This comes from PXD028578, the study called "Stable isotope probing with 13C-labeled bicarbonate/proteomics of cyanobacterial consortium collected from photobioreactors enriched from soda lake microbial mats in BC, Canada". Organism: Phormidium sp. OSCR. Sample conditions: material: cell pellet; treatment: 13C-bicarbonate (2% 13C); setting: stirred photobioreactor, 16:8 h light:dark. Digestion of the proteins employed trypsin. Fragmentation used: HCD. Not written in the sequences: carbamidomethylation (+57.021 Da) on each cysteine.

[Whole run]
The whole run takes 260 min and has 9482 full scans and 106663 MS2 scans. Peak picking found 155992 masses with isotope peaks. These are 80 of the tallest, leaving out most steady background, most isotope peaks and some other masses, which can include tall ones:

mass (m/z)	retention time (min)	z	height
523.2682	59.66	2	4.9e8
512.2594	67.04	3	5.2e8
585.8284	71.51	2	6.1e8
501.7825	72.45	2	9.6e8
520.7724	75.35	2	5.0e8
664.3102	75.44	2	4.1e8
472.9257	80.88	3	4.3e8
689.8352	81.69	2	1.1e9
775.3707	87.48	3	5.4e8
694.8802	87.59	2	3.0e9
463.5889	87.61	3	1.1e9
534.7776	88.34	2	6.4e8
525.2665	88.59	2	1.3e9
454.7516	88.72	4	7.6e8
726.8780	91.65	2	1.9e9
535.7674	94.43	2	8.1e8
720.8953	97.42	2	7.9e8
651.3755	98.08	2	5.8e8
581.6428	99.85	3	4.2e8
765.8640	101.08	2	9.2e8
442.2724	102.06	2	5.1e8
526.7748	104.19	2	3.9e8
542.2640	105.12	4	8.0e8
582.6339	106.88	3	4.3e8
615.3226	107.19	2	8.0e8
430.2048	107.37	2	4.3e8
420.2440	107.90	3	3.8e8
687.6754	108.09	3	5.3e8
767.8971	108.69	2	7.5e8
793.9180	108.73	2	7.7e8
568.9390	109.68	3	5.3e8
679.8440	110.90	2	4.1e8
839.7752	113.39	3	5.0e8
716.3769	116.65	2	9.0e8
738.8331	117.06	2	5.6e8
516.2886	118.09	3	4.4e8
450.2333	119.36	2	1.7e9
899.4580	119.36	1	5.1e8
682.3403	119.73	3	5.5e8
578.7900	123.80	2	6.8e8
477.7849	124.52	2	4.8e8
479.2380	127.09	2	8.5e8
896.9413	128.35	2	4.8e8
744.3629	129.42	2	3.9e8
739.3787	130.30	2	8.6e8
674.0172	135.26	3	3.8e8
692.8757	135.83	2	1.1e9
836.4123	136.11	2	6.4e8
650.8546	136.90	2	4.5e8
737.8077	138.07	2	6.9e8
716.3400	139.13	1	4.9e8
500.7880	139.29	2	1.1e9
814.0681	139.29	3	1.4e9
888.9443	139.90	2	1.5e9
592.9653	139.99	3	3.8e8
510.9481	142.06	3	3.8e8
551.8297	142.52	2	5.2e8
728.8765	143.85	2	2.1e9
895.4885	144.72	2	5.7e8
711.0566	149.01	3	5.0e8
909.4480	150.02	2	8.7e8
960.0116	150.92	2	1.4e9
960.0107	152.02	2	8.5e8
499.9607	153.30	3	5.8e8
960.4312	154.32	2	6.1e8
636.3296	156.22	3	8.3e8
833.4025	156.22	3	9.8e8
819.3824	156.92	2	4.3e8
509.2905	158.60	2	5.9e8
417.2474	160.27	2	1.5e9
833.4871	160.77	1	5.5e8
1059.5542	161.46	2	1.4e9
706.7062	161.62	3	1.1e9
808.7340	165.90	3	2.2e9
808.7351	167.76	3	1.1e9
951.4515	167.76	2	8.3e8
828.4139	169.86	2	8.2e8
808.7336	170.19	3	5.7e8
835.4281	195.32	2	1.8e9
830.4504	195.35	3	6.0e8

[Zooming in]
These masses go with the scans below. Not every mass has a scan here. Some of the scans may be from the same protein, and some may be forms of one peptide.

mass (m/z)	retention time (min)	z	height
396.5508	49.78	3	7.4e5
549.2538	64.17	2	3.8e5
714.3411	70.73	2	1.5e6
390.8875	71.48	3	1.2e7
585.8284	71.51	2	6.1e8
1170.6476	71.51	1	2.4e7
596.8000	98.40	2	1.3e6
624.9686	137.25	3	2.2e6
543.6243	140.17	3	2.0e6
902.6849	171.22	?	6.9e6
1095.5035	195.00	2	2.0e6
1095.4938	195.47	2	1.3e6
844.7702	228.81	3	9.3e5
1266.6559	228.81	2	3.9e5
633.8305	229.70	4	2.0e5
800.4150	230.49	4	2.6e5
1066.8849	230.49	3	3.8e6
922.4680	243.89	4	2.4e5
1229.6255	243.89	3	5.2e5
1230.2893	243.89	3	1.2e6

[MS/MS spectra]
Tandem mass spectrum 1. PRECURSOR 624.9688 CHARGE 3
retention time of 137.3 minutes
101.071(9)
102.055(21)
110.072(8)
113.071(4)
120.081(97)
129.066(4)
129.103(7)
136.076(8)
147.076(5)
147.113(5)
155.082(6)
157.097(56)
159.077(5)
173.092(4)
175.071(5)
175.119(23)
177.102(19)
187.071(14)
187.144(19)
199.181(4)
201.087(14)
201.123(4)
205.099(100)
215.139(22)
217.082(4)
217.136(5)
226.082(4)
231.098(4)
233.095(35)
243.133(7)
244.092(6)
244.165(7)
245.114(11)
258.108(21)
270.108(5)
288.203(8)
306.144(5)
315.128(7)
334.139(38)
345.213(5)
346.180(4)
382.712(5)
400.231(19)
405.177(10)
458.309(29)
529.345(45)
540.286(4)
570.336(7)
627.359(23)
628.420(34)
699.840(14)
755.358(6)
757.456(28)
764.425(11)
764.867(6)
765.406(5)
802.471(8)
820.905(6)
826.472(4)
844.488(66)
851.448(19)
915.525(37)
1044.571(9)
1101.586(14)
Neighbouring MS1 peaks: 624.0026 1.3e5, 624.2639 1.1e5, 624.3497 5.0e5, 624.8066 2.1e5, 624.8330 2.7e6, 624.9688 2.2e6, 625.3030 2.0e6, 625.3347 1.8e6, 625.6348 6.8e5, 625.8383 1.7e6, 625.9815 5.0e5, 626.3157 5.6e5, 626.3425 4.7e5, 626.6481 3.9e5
Candidate sequences:
1) TMIEGFDDISHGGLPAGR | almost certain, 99%
Interpreted peaks:
m/z 205.099: a2
m/z 120.081: F immonium
m/z 334.139: EGF internal
m/z 233.095: b2
m/z 175.119: y1
m/z 627.359: y7
m/z 102.055: E immonium
m/z 400.231: y4
m/z 851.448: y9
m/z 699.840: y14(2+)
m/z 110.072: H immonium
m/z 570.336: y6
m/z 820.905: y16(2+)
m/z 755.358: y15-H2O(2+)
m/z 382.712: y8(2+)
m/z 346.180: b3
m/z 540.286: y11(2+)

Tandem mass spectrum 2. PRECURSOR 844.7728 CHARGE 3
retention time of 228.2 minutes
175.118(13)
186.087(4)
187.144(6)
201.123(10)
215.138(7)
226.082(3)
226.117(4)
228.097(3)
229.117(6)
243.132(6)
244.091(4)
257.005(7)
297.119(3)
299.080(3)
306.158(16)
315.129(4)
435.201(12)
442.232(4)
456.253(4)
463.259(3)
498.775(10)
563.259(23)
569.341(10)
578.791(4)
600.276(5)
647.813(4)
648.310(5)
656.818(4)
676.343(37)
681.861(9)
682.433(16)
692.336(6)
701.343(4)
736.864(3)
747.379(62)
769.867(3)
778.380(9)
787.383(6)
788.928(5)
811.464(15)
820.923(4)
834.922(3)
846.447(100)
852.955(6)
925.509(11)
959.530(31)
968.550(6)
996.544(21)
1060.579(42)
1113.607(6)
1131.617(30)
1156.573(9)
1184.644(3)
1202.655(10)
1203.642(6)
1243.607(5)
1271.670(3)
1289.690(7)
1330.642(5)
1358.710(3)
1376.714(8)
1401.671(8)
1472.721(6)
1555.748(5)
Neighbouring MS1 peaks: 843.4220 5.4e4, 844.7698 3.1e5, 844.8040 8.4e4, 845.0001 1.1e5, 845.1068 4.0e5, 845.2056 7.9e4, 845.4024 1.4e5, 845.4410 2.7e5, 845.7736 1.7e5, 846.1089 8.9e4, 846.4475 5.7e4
Candidate sequences:
1) GLREIIENACSSAATIVAIQEMR | almost certain, 99%
Interpreted peaks:
m/z 846.447: y7
m/z 747.379: y6
m/z 1060.579: y9
m/z 676.343: y5
m/z 959.530: y8
m/z 1131.617: y10
m/z 563.259: y4
m/z 996.544: b9
m/z 306.158: y2
m/z 811.464: b7
m/z 175.118: y1
m/z 435.201: y3
m/z 925.509: b8
m/z 569.341: b5
m/z 1202.655: y11
m/z 498.775: b9(2+)
m/z 1156.573: b10
m/z 778.380: b15-H2O(2+)
m/z 1376.714: y13
m/z 1401.671: b13
m/z 1289.690: y12
m/z 215.138: TI internal
m/z 1113.607: y10-H2O
m/z 787.383: b15(2+)
m/z 1472.721: b14
m/z 243.132: EI internal
m/z 187.144: TI-CO internal
m/z 692.336: b13-H2O(2+)
m/z 968.550: a9
m/z 1555.748: b15-H2O
m/z 1243.607: b11
m/z 1330.642: b12
m/z 578.791: b10(2+)
m/z 244.091: EN internal
m/z 186.087: NA internal
m/z 442.232: AIQE internal
m/z 656.818: b12-H2O(2+)
m/z 315.129: ENA internal
m/z 701.343: b13(2+)
m/z 456.253: b4
m/z 1358.710: y13-H2O
m/z 226.082: EN-H2O internal
m/z 297.119: ENA-H2O internal
m/z 1271.670: y12-H2O
m/z 834.922: b16-H2O(2+)
m/z 1184.644: y11-H2O
m/z 463.259: b8(2+)
m/z 736.864: b14(2+)

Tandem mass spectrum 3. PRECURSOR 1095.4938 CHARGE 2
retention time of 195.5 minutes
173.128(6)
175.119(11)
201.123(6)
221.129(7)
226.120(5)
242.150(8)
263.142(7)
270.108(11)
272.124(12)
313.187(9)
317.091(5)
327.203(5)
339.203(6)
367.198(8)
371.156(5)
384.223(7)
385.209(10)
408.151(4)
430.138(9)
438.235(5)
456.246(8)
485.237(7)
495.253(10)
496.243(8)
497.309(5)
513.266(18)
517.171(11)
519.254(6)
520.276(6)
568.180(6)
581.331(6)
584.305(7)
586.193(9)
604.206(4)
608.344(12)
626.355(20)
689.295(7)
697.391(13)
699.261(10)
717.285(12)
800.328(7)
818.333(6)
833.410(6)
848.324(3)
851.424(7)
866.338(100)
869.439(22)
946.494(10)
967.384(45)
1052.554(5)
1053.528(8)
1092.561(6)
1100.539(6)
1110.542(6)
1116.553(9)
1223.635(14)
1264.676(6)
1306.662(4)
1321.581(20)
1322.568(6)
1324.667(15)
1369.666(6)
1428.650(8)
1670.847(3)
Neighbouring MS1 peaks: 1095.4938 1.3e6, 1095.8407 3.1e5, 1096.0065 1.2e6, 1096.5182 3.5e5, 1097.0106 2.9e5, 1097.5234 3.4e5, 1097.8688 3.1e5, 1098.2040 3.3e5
Candidate sequences:
1) EAALQIAGDPSGITPGDCSSLM | highly likely, 90%
Interpreted peaks:
m/z 866.338: y8
m/z 967.384: y9
m/z 869.439: b9
m/z 1321.581: y13
m/z 626.355: b6
m/z 513.266: b5
m/z 1324.667: b14
m/z 1223.635: b13
m/z 697.391: b7
m/z 272.124: b3
m/z 608.344: b6-H2O
m/z 270.108: GDP internal
m/z 517.171: PGDCS internal
m/z 495.253: b5-H2O
m/z 385.209: b4
m/z 430.138: PGDC internal
m/z 313.187: ALQ internal
m/z 496.243: b5-NH3
m/z 456.246: PSGIT internal
m/z 242.150: LQ internal
m/z 367.198: b4-H2O
m/z 1053.528: b11
m/z 263.142: y2
m/z 851.424: b9-H2O
m/z 384.223: AALQ internal
m/z 201.123: SL internal
m/z 1110.542: b12
m/z 173.128: SL-CO internal
m/z 371.156: TPGD internal
m/z 1306.662: b14-H2O
m/z 604.206: PGDCSS internal
m/z 848.324: y8-H2O

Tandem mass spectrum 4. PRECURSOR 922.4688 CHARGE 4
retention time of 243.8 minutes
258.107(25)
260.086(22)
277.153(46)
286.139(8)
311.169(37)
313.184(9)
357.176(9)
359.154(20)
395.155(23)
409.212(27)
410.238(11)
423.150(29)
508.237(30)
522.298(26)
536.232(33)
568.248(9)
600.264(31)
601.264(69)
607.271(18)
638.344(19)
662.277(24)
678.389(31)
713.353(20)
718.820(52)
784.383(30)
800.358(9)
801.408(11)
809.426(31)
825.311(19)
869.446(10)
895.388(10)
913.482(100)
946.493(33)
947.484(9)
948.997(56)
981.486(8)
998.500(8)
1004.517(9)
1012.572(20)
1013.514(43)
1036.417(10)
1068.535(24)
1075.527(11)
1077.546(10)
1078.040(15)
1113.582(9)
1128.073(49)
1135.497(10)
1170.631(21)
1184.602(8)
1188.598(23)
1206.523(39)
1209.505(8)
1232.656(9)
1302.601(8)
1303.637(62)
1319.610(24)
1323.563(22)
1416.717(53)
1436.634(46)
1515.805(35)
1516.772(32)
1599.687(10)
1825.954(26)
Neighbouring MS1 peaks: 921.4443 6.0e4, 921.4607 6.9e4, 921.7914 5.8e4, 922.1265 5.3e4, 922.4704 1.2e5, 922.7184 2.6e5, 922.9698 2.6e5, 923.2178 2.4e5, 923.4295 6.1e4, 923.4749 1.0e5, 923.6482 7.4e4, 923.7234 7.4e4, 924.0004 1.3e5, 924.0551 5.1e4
Candidate sequences:
1) GSDYLADQDAVALLTQEAPNVVIDLEHMGVLFSR | almost certain, 99%
Interpreted peaks:
m/z 913.482: y16(2+)
m/z 1303.637: y11
m/z 948.997: y17(2+)
m/z 1416.717: y12
m/z 1128.073: y20(2+)
m/z 277.153: YL internal
m/z 1013.514: y18(2+)
m/z 1206.523: b12
m/z 311.169: PNV internal
m/z 1515.805: y13
m/z 536.232: b5
m/z 946.493: y8
m/z 809.426: y7
m/z 678.389: y6
m/z 508.237: a5
m/z 423.150: b4
m/z 409.212: y3
m/z 1825.954: y16
m/z 522.298: y4
m/z 258.107: QE internal
m/z 1068.535: y19-H2O(2+)
m/z 1319.610: b13
m/z 395.155: a4
m/z 1188.598: y10
m/z 260.086: b3
m/z 359.154: TQE internal
m/z 638.344: PNVVID internal
m/z 607.271: b6
m/z 1078.040: y19(2+)+i
m/z 410.238: PNVV internal
m/z 1075.527: y9
m/z 1135.497: b11
m/z 1077.546: y19(2+)
m/z 1036.417: b10
m/z 357.176: DAVA internal
m/z 313.184: NVV internal
m/z 1232.656: y22-NH3(2+)
m/z 1004.517: y18-H2O(2+)
m/z 1184.602: y21(2+)
m/z 286.139: DAV internal

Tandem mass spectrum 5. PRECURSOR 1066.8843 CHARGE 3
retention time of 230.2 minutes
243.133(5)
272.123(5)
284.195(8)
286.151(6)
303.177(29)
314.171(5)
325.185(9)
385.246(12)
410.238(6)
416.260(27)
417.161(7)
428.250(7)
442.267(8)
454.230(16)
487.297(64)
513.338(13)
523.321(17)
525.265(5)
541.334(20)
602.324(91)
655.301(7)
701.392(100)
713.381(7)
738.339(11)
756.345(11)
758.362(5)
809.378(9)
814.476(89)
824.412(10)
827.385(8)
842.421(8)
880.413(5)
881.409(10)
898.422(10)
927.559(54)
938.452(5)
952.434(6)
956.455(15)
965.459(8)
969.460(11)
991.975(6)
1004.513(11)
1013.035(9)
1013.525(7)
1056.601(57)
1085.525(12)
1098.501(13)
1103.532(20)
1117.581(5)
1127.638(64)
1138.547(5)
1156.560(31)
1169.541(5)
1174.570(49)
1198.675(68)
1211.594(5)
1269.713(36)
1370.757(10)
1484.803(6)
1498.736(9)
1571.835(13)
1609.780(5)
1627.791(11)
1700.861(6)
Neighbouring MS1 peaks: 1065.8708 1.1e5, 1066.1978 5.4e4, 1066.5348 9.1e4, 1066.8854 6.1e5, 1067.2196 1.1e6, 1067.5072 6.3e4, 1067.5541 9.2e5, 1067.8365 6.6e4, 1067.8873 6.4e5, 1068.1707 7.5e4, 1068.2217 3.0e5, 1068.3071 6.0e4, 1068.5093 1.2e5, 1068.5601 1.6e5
Candidate sequences:
1) GLLTGVGDEGGFAPNLESNTAAAELLVDAIQR | almost certain, 99%
Interpreted peaks:
m/z 701.392: y6
m/z 602.324: y5
m/z 814.476: y7
m/z 1198.675: y11
m/z 487.297: y4
m/z 1127.638: y10
m/z 1056.601: y9
m/z 927.559: y8
m/z 1174.570: b13
m/z 1269.713: y12
m/z 1156.560: b13-H2O
m/z 303.177: y2
m/z 416.260: y3
m/z 541.334: b6
m/z 1103.532: b12
m/z 523.321: b6-H2O
m/z 454.230: PNLE internal
m/z 1571.835: y15
m/z 513.338: a6
m/z 1085.525: b12-H2O
m/z 385.246: b4
m/z 1627.791: b17
m/z 1004.513: y19-NH3(2+)
m/z 1370.757: y13
m/z 824.412: b9-H2O
m/z 1498.736: b16
m/z 1013.035: y19(2+)
m/z 325.185: PNL internal
m/z 284.195: b3
m/z 842.421: b9
m/z 442.267: b5
m/z 655.301: PNLESN internal
m/z 713.381: b8
m/z 1484.803: y14
m/z 1700.861: y16
m/z 286.151: y2-NH3
m/z 272.123: VGD internal
m/z 314.171: AEL internal
m/z 938.452: b11-H2O
m/z 1609.780: b17-H2O
m/z 243.133: LE internal

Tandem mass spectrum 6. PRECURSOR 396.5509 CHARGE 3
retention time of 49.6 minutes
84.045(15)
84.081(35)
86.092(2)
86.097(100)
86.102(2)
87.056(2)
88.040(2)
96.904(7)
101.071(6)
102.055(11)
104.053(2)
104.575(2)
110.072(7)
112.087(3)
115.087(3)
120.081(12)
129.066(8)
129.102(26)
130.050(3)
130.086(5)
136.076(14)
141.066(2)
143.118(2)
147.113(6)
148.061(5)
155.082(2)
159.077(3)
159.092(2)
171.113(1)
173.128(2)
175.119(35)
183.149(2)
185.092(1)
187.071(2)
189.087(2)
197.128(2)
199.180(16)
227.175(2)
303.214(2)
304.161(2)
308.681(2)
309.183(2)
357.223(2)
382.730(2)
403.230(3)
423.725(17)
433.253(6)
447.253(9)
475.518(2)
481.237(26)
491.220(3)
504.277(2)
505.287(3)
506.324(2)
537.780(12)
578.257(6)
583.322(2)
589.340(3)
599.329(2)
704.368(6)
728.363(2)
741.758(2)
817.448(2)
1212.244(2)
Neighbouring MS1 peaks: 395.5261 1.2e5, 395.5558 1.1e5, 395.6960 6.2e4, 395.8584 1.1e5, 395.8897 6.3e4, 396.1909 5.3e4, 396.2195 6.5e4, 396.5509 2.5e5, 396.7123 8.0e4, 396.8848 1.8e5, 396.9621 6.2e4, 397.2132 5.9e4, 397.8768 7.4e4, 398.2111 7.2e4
Candidate sequences:
1) IIDTEGRVER | highly likely, 95%
Interpreted peaks:
m/z 86.097: L/I immonium
m/z 175.119: y1
m/z 481.237: y8(2+)
m/z 423.725: y7(2+)
m/z 199.180: a2
m/z 84.045: E-H2O immonium
m/z 537.780: y9(2+)
m/z 102.055: E immonium
m/z 403.230: y3
m/z 112.087: R-NH3 immonium
m/z 159.077: EG-CO internal
m/z 187.071: EG internal
m/z 728.363: y6-NH3
m/z 227.175: b2
m/z 88.040: D immonium
m/z 599.329: y5-NH3
m/z 308.681: y5(2+)
m/z 304.161: y2

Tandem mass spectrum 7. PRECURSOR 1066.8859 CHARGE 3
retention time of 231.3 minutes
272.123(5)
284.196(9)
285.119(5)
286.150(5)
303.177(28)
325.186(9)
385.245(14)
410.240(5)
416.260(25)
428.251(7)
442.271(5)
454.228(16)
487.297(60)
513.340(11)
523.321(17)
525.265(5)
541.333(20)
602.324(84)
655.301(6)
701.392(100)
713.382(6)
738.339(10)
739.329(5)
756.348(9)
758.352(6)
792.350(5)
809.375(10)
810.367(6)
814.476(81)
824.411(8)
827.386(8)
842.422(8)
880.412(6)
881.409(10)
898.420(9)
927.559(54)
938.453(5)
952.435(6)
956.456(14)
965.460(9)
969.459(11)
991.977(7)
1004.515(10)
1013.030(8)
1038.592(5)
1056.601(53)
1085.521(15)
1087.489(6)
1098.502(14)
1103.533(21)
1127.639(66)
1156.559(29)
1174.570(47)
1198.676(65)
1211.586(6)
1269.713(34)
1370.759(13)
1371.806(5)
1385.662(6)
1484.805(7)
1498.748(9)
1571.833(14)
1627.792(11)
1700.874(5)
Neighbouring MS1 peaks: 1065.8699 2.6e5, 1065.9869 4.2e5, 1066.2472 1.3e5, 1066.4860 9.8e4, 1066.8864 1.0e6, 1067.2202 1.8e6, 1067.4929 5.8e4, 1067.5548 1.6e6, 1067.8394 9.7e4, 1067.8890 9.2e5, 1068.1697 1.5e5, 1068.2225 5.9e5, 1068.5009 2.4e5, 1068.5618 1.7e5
Same precursor as scan 5. The peaks in common include that scan's y10, y11, y12, y13, y14, y15, y16 and y19(2+).
Candidate sequences:
1) GLLTGVGDEGGFAPNLESNTAAAELLVDAIQR | almost certain, 99%
Interpreted peaks:
m/z 701.392: y6
m/z 602.324: y5
m/z 814.476: y7
m/z 1127.639: y10
m/z 1198.676: y11
m/z 487.297: y4
m/z 927.559: y8
m/z 1056.601: y9
m/z 1174.570: b13
m/z 1269.713: y12
m/z 1156.559: b13-H2O
m/z 303.177: y2
m/z 416.260: y3
m/z 1103.533: b12
m/z 541.333: b6
m/z 523.321: b6-H2O
m/z 454.228: PNLE internal
m/z 1085.521: b12-H2O
m/z 956.456: b11
m/z 1571.833: y15
m/z 385.245: b4
m/z 1370.759: y13
m/z 513.340: a6
m/z 1627.792: b17
m/z 1004.515: y19-NH3(2+)
m/z 1498.748: b16
m/z 325.186: PNL internal
m/z 284.196: b3
m/z 1013.030: y19(2+)
m/z 824.411: b9-H2O
m/z 842.422: b9
m/z 1484.805: y14
m/z 713.382: b8
m/z 655.301: PNLESN internal
m/z 1385.662: b15
m/z 1700.874: y16
m/z 286.150: y2-NH3
m/z 272.123: VGD internal
m/z 1038.592: y9-H2O
m/z 938.453: b11-H2O

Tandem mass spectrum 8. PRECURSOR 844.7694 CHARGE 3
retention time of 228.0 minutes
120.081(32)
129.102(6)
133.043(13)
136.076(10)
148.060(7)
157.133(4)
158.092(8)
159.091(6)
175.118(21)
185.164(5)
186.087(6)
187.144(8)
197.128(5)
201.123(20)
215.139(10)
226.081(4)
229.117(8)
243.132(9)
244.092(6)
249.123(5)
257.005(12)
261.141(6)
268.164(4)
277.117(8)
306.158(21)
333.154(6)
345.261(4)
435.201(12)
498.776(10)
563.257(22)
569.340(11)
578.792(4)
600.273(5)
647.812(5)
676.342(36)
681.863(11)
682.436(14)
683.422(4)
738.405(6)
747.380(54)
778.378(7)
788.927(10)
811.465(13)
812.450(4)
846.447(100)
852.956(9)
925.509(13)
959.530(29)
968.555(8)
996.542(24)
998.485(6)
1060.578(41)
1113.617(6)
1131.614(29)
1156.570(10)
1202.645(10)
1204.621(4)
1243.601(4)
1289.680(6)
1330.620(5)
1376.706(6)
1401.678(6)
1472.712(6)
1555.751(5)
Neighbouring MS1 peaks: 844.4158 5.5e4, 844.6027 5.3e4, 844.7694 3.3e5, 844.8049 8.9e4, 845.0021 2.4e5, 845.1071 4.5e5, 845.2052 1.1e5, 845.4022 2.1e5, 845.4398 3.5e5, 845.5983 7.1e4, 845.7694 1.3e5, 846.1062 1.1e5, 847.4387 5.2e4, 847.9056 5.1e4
Same precursor as scan 2 and at about the same time. Shared peaks include scan 2's y6, y7, y8, y9, y10, y11, y12 and y13.
Candidate sequences:
1) GLREIIENACSSAATIVAIQEMR | almost certain, 99%
Interpreted peaks:
m/z 846.447: y7
m/z 747.380: y6
m/z 1060.578: y9
m/z 676.342: y5
m/z 959.530: y8
m/z 1131.614: y10
m/z 996.542: b9
m/z 563.257: y4
m/z 306.158: y2
m/z 175.118: y1
m/z 811.465: b7
m/z 133.043: C(cam) immonium
m/z 925.509: b8
m/z 435.201: y3
m/z 569.340: b5
m/z 498.776: b9(2+)
m/z 215.139: TI internal
m/z 1156.570: b10
m/z 1202.645: y11
m/z 243.132: EI internal
m/z 187.144: TI-CO internal
m/z 158.092: y1-NH3
m/z 968.555: a9
m/z 778.378: b15-H2O(2+)
m/z 186.087: NA internal
m/z 244.092: EN internal
m/z 1401.678: b13
m/z 1376.706: y13
m/z 1113.617: y10-H2O
m/z 1289.680: y12
m/z 1472.712: b14
m/z 1555.751: b15-H2O
m/z 197.128: TI-H2O internal
m/z 1243.601: b11
m/z 578.792: b10(2+)
m/z 226.081: EN-H2O internal

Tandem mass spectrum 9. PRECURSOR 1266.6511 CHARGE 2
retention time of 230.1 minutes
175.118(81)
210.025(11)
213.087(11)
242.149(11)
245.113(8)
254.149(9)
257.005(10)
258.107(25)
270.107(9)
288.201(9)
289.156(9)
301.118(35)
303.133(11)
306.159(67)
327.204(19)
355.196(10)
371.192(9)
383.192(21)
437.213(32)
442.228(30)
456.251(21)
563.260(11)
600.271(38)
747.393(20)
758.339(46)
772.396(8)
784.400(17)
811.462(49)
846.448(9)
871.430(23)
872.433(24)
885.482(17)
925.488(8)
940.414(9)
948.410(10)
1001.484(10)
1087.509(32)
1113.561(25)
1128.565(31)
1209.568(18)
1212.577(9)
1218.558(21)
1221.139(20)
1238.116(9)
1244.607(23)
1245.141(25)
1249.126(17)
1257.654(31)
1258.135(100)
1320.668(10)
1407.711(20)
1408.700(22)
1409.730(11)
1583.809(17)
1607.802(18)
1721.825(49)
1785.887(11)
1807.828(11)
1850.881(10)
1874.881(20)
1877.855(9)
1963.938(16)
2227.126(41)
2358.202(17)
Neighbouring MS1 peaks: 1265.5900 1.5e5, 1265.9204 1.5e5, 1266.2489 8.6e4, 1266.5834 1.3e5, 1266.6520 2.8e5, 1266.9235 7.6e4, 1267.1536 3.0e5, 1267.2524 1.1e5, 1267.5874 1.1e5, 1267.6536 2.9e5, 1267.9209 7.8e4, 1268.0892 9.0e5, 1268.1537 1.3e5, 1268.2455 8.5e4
Same neutral mass as scan 8, in a different charge state, but 2 min later. Recurring here: that scan's b7, y1, y2, y4, y6 and y7.
Candidate sequences:
1) GLREIIENACSSAATIVAIQEMR | almost certain, 99%
Interpreted peaks:
m/z 1258.135: parent-NH3(2+)
m/z 175.118: y1
m/z 306.159: y2
m/z 811.462: b7
m/z 1721.825: y16
m/z 2227.126: b21
m/z 1257.654: parent-H2O(2+)
m/z 442.228: AIQE internal
m/z 258.107: QE internal
m/z 456.251: b4
m/z 747.393: y6
m/z 1607.802: y15
m/z 2358.202: b22
m/z 1963.938: y18
m/z 563.260: y4
m/z 242.149: IQ internal
m/z 1785.887: b17
m/z 1850.881: y17
m/z 846.448: y7
m/z 1238.116: y22(2+)
m/z 371.192: IQE internal

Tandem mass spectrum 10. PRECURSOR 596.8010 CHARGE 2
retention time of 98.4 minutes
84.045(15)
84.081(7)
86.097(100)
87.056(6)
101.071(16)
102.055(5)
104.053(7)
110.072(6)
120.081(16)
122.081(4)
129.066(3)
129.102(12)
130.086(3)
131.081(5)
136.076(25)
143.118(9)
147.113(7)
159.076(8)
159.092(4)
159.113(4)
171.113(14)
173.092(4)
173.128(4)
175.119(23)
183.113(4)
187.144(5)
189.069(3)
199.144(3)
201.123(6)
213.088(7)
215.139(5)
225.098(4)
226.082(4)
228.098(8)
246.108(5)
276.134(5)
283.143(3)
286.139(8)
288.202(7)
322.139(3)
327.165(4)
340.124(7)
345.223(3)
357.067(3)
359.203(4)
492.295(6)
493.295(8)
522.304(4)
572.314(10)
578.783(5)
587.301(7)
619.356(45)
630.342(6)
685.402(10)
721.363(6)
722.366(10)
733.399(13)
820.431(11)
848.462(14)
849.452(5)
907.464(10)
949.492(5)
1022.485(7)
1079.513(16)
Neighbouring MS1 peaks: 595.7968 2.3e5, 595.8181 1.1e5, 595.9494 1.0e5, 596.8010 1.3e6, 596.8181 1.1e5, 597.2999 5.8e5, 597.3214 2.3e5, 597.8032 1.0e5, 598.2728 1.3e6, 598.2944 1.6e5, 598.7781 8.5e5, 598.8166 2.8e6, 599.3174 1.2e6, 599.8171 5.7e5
Candidate sequences:
1) IGDSSNPSFLR | almost certain, 99%
Interpreted peaks:
m/z 86.097: L/I immonium
m/z 619.356: y5
m/z 175.119: y1
m/z 120.081: F immonium
m/z 1079.513: y10
m/z 171.113: b2
m/z 733.399: y6
m/z 820.431: y7
m/z 907.464: y8
m/z 143.118: a2
m/z 286.139: b3
m/z 1022.485: y9
m/z 288.202: y2
m/z 87.056: N immonium
m/z 522.304: y4

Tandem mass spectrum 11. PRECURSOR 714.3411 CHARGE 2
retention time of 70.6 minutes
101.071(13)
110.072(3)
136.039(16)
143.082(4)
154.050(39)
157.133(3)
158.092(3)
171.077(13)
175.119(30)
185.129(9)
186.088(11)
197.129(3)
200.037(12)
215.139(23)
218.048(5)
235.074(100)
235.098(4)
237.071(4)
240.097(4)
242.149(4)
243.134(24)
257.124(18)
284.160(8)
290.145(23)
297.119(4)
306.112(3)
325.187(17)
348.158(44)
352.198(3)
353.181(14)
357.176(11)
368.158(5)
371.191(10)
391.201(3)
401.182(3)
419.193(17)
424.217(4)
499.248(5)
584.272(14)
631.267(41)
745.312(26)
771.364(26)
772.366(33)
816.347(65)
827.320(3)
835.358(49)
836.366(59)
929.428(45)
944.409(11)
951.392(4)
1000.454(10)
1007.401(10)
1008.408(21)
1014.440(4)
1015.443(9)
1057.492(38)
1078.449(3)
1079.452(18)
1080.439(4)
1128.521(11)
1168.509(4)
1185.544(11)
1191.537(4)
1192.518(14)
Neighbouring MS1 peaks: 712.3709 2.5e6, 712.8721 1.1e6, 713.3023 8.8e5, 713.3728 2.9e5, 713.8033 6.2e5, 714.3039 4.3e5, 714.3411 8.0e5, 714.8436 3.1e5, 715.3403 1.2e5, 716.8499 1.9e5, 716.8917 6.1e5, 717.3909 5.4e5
Candidate sequences:
1) LEQGAIANPDEDR | almost certain, 99%
Interpreted peaks:
m/z 816.347: y7
m/z 929.428: y8
m/z 631.267: y5
m/z 1057.492: y10
m/z 175.119: y1
m/z 745.312: y6
m/z 243.134: b2
m/z 290.145: y2
m/z 215.139: a2
m/z 257.124: QGA internal
m/z 419.193: y3
m/z 353.181: b3-H2O
m/z 584.272: y11-H2O(2+)
m/z 101.071: Q immonium
m/z 1185.544: y11
m/z 371.191: b3
m/z 1000.454: y9
m/z 499.248: b5
m/z 242.149: GAI internal
m/z 1168.509: y11-NH3
m/z 158.092: y1-NH3
m/z 401.182: y3-H2O

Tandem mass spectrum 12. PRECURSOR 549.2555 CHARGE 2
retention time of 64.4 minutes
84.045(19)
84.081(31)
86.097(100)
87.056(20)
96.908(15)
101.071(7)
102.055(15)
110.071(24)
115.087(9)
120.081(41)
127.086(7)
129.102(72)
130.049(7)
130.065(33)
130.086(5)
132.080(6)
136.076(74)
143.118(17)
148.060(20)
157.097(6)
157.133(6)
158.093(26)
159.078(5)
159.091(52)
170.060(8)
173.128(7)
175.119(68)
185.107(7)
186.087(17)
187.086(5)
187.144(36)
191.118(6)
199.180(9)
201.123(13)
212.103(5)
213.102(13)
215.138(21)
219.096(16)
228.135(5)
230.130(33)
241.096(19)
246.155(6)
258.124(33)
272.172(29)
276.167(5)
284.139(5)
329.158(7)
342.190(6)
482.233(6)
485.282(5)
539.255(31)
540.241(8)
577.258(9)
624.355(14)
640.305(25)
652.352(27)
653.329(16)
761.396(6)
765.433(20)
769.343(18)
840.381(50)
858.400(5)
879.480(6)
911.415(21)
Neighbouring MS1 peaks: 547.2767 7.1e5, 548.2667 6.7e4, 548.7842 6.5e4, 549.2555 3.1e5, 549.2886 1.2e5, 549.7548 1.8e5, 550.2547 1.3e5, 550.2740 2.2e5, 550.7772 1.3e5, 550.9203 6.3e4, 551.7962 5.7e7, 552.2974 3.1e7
Candidate sequences:
1) WAAQTYSDR | almost certain, 99%
Interpreted peaks:
m/z 136.076: Y immonium
m/z 175.119: y1
m/z 159.091: W immonium
m/z 840.381: y7
m/z 258.124: b2
m/z 230.130: a2
m/z 158.093: y1-NH3
m/z 911.415: y8
m/z 84.045: Q-NH3 immonium
m/z 769.343: y6
m/z 540.241: y4
m/z 329.158: b3
m/z 101.071: Q immonium

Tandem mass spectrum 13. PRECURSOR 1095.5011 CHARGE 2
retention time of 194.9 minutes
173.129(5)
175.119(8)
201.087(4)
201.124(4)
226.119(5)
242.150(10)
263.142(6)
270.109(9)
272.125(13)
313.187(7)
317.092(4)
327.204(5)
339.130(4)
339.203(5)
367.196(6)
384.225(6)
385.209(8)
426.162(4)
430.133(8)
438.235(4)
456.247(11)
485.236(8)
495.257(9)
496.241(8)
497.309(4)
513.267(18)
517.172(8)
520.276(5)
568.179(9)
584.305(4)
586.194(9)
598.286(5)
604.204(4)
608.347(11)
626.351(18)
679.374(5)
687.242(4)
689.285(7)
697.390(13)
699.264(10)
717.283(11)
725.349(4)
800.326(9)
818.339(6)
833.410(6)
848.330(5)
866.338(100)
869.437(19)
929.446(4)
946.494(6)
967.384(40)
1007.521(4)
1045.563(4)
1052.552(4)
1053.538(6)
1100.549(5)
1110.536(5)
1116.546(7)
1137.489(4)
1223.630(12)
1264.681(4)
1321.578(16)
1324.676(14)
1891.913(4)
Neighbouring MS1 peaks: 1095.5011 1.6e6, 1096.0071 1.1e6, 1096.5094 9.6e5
The same precursor as scan 3. The peaks in common include that scan's b9, b12, b13, b14, y2, y8, y9 and y13.
Candidate sequences:
1) EAALQIAGDPSGITPGDCSSLM | almost certain, 99%
Interpreted peaks:
m/z 866.338: y8
m/z 967.384: y9
m/z 869.437: b9
m/z 513.267: b5
m/z 626.351: b6
m/z 1321.578: y13
m/z 1324.676: b14
m/z 697.390: b7
m/z 272.125: b3
m/z 1223.630: b13
m/z 456.247: PSGIT internal
m/z 608.347: b6-H2O
m/z 242.150: LQ internal
m/z 270.109: GDP internal
m/z 495.257: b5-H2O
m/z 385.209: b4
m/z 496.241: b5-NH3
m/z 517.172: PGDCS internal
m/z 313.187: ALQ internal
m/z 367.196: b4-H2O
m/z 263.142: y2
m/z 384.225: AALQ internal
m/z 848.330: y8-H2O
m/z 173.129: SL-CO internal
m/z 1110.536: b12
m/z 679.374: b7-H2O
m/z 201.124: SL internal
m/z 604.204: PGDCSS internal
m/z 1137.489: y11
m/z 201.087: b2

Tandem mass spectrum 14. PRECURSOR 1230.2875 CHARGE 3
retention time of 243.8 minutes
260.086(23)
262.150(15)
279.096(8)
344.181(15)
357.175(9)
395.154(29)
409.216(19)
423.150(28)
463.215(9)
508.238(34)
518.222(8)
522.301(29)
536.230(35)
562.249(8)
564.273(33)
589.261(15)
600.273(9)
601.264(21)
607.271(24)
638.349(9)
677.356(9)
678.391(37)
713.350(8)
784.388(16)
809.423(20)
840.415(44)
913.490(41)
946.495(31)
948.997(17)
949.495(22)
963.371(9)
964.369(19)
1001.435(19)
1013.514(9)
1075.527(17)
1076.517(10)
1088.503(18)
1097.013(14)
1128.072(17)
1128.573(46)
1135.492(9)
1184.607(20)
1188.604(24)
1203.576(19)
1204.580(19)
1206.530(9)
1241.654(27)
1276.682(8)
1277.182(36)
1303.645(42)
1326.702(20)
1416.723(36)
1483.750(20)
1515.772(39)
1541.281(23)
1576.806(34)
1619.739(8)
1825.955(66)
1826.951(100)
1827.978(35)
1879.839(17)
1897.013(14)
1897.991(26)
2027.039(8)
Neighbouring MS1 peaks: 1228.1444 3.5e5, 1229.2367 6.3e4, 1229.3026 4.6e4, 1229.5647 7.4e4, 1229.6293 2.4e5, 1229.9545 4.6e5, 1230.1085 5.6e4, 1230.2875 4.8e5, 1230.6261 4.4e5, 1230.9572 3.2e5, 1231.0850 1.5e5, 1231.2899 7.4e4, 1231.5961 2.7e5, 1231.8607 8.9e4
Candidate sequences:
1) GSDYLADQDAVALLTQ(+0.98)EAPNVVIDLEHMGVLFSR selected as M+1 | more likely than not, 70%
2) GSDYLADQDAVALLTQEAPNVVIDLEHMGVLFSR selected as M+2 | less likely, 20%
Interpreted peaks (first sequence):
m/z 1826.951: y16+i
m/z 1825.955: y16
m/z 1128.573: y20(2+)
m/z 1303.645: y11
m/z 913.490: y16(2+)
m/z 1515.772: y13
m/z 678.391: y6
m/z 1277.182: y23(2+)
m/z 1416.723: y12
m/z 536.230: b5
m/z 508.238: a5
m/z 1576.806: y29(2+)
m/z 946.495: y8
m/z 522.301: y4
m/z 395.154: a4
m/z 423.150: b4
m/z 1241.654: y22(2+)
m/z 1188.604: y10
m/z 607.271: b6
m/z 260.086: b3
m/z 1541.281: y28(2+)
m/z 949.495: y17(2+)+i
m/z 1483.750: y27(2+)
m/z 1326.702: y24(2+)
m/z 809.423: y7
m/z 409.216: y3
m/z 948.997: y17(2+)
m/z 1075.527: y9
m/z 344.181: LTQ(+0.98) internal
m/z 262.150: y2
m/z 589.261: b6-H2O
m/z 1897.013: y17
m/z 463.215: DYLA internal
m/z 1206.530: b12
m/z 1135.492: b11
m/z 638.349: PNVVID internal
m/z 357.175: DAVA internal
m/z 1013.514: y18(2+)
m/z 279.096: DY internal
m/z 518.222: b5-H2O

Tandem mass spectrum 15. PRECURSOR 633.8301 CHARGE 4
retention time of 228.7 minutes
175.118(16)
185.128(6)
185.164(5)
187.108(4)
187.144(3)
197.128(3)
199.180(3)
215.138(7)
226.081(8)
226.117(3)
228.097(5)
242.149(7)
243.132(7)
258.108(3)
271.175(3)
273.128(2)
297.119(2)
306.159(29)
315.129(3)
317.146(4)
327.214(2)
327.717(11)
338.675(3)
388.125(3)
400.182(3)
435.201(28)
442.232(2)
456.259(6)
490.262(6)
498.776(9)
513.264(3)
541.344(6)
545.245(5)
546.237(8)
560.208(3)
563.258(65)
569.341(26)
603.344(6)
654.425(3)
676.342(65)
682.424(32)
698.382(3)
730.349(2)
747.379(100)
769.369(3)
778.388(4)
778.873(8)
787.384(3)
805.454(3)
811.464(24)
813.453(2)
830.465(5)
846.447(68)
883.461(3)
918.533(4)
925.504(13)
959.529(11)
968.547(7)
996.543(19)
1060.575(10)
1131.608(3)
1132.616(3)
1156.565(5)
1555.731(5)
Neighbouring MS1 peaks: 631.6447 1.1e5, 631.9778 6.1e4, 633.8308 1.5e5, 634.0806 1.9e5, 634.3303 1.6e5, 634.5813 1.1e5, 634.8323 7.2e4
Same neutral mass as scan 9, in a different charge state. Recurring here: scan 9's b4, b7, y1, y2, y4, y6 and y7.
Candidate sequences:
1) GLREIIENACSSAATIVAIQEMR | almost certain, 99%
Interpreted peaks:
m/z 747.379: y6
m/z 846.447: y7
m/z 676.342: y5
m/z 563.258: y4
m/z 682.424: b6
m/z 306.159: y2
m/z 435.201: y3
m/z 569.341: b5
m/z 811.464: b7
m/z 996.543: b9
m/z 175.118: y1
m/z 925.504: b8
m/z 959.529: y8
m/z 1060.575: y9
m/z 498.776: b9(2+)
m/z 778.873: b15-NH3(2+)
m/z 546.237: y4-NH3
m/z 215.138: TI internal
m/z 243.132: EI internal
m/z 242.149: IQ internal
m/z 968.547: a9
m/z 490.262: b9-NH3(2+)
m/z 541.344: a5
m/z 185.128: AI internal
m/z 456.259: b4
m/z 1156.565: b10
m/z 545.245: y4-H2O
m/z 317.146: SSAA internal
m/z 1132.616: y10+i
m/z 338.675: y5(2+)
m/z 187.144: TI-CO internal
m/z 197.128: TI-H2O internal
m/z 315.129: ENA internal
m/z 654.425: a6
m/z 787.384: b15(2+)
m/z 258.108: QE internal
m/z 1131.608: y10
m/z 297.119: ENA-H2O internal
m/z 273.128: y4-H2O(2+)
m/z 327.214: b3
m/z 730.349: y6-NH3

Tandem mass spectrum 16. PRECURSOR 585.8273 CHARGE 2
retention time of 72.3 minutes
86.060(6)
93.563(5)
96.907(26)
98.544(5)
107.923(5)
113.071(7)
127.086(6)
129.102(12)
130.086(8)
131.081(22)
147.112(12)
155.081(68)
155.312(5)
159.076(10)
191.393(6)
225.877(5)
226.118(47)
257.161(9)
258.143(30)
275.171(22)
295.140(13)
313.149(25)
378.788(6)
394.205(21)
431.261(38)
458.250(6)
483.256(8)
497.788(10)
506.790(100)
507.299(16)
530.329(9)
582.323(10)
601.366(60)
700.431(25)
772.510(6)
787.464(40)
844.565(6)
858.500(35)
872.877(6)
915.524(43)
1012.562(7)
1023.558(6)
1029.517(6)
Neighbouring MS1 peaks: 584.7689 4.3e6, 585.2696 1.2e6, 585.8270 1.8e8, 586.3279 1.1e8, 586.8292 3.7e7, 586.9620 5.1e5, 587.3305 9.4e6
Candidate sequences:
1) GTPGASVAVGVQK | almost certain, 99%
Interpreted peaks:
m/z 506.790: y11(2+)
m/z 155.081: PG internal
m/z 601.366: y6
m/z 226.118: PGA internal
m/z 915.524: y10
m/z 787.464: y8
m/z 431.261: y4
m/z 858.500: y9
m/z 258.143: y2-NH3
m/z 313.149: b4
m/z 700.431: y7
m/z 275.171: y2
m/z 131.081: a2
m/z 295.140: b4-H2O
m/z 129.102: y1-H2O
m/z 147.112: y1
m/z 497.788: y11-H2O(2+)
m/z 159.076: b2
m/z 530.329: y5
m/z 257.161: y2-H2O
m/z 130.086: y1-NH3
m/z 483.256: PGASVA internal
m/z 127.086: PG-CO internal

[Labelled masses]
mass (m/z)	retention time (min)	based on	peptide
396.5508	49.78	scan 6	IIDTEGRVER
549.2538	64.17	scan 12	WAAQTYSDR
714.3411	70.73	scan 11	LEQGAIANPDEDR
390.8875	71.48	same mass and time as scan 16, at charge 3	GTPGASVAVGVQK
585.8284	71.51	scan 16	GTPGASVAVGVQK
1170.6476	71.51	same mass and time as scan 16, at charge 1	GTPGASVAVGVQK
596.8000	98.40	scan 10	IGDSSNPSFLR
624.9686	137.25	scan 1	TMIEGFDDISHGGLPAGR
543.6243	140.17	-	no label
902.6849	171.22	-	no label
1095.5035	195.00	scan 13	EAALQIAGDPSGITPGDCSSLM
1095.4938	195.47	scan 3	EAALQIAGDPSGITPGDCSSLM
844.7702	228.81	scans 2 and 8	GLREIIENACSSAATIVAIQEMR
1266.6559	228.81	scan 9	GLREIIENACSSAATIVAIQEMR
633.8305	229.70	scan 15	GLREIIENACSSAATIVAIQEMR
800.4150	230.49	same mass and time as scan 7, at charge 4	GLLTGVGDEGGFAPNLESNTAAAELLVDAIQR
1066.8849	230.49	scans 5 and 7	GLLTGVGDEGGFAPNLESNTAAAELLVDAIQR
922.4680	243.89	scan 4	GSDYLADQDAVALLTQEAPNVVIDLEHMGVLFSR
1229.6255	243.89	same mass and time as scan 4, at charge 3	GSDYLADQDAVALLTQEAPNVVIDLEHMGVLFSR
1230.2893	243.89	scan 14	GSDYLADQDAVALLTQ(+0.98)EAPNVVIDLEHMGVLFSR selected as M+1 (uncertain)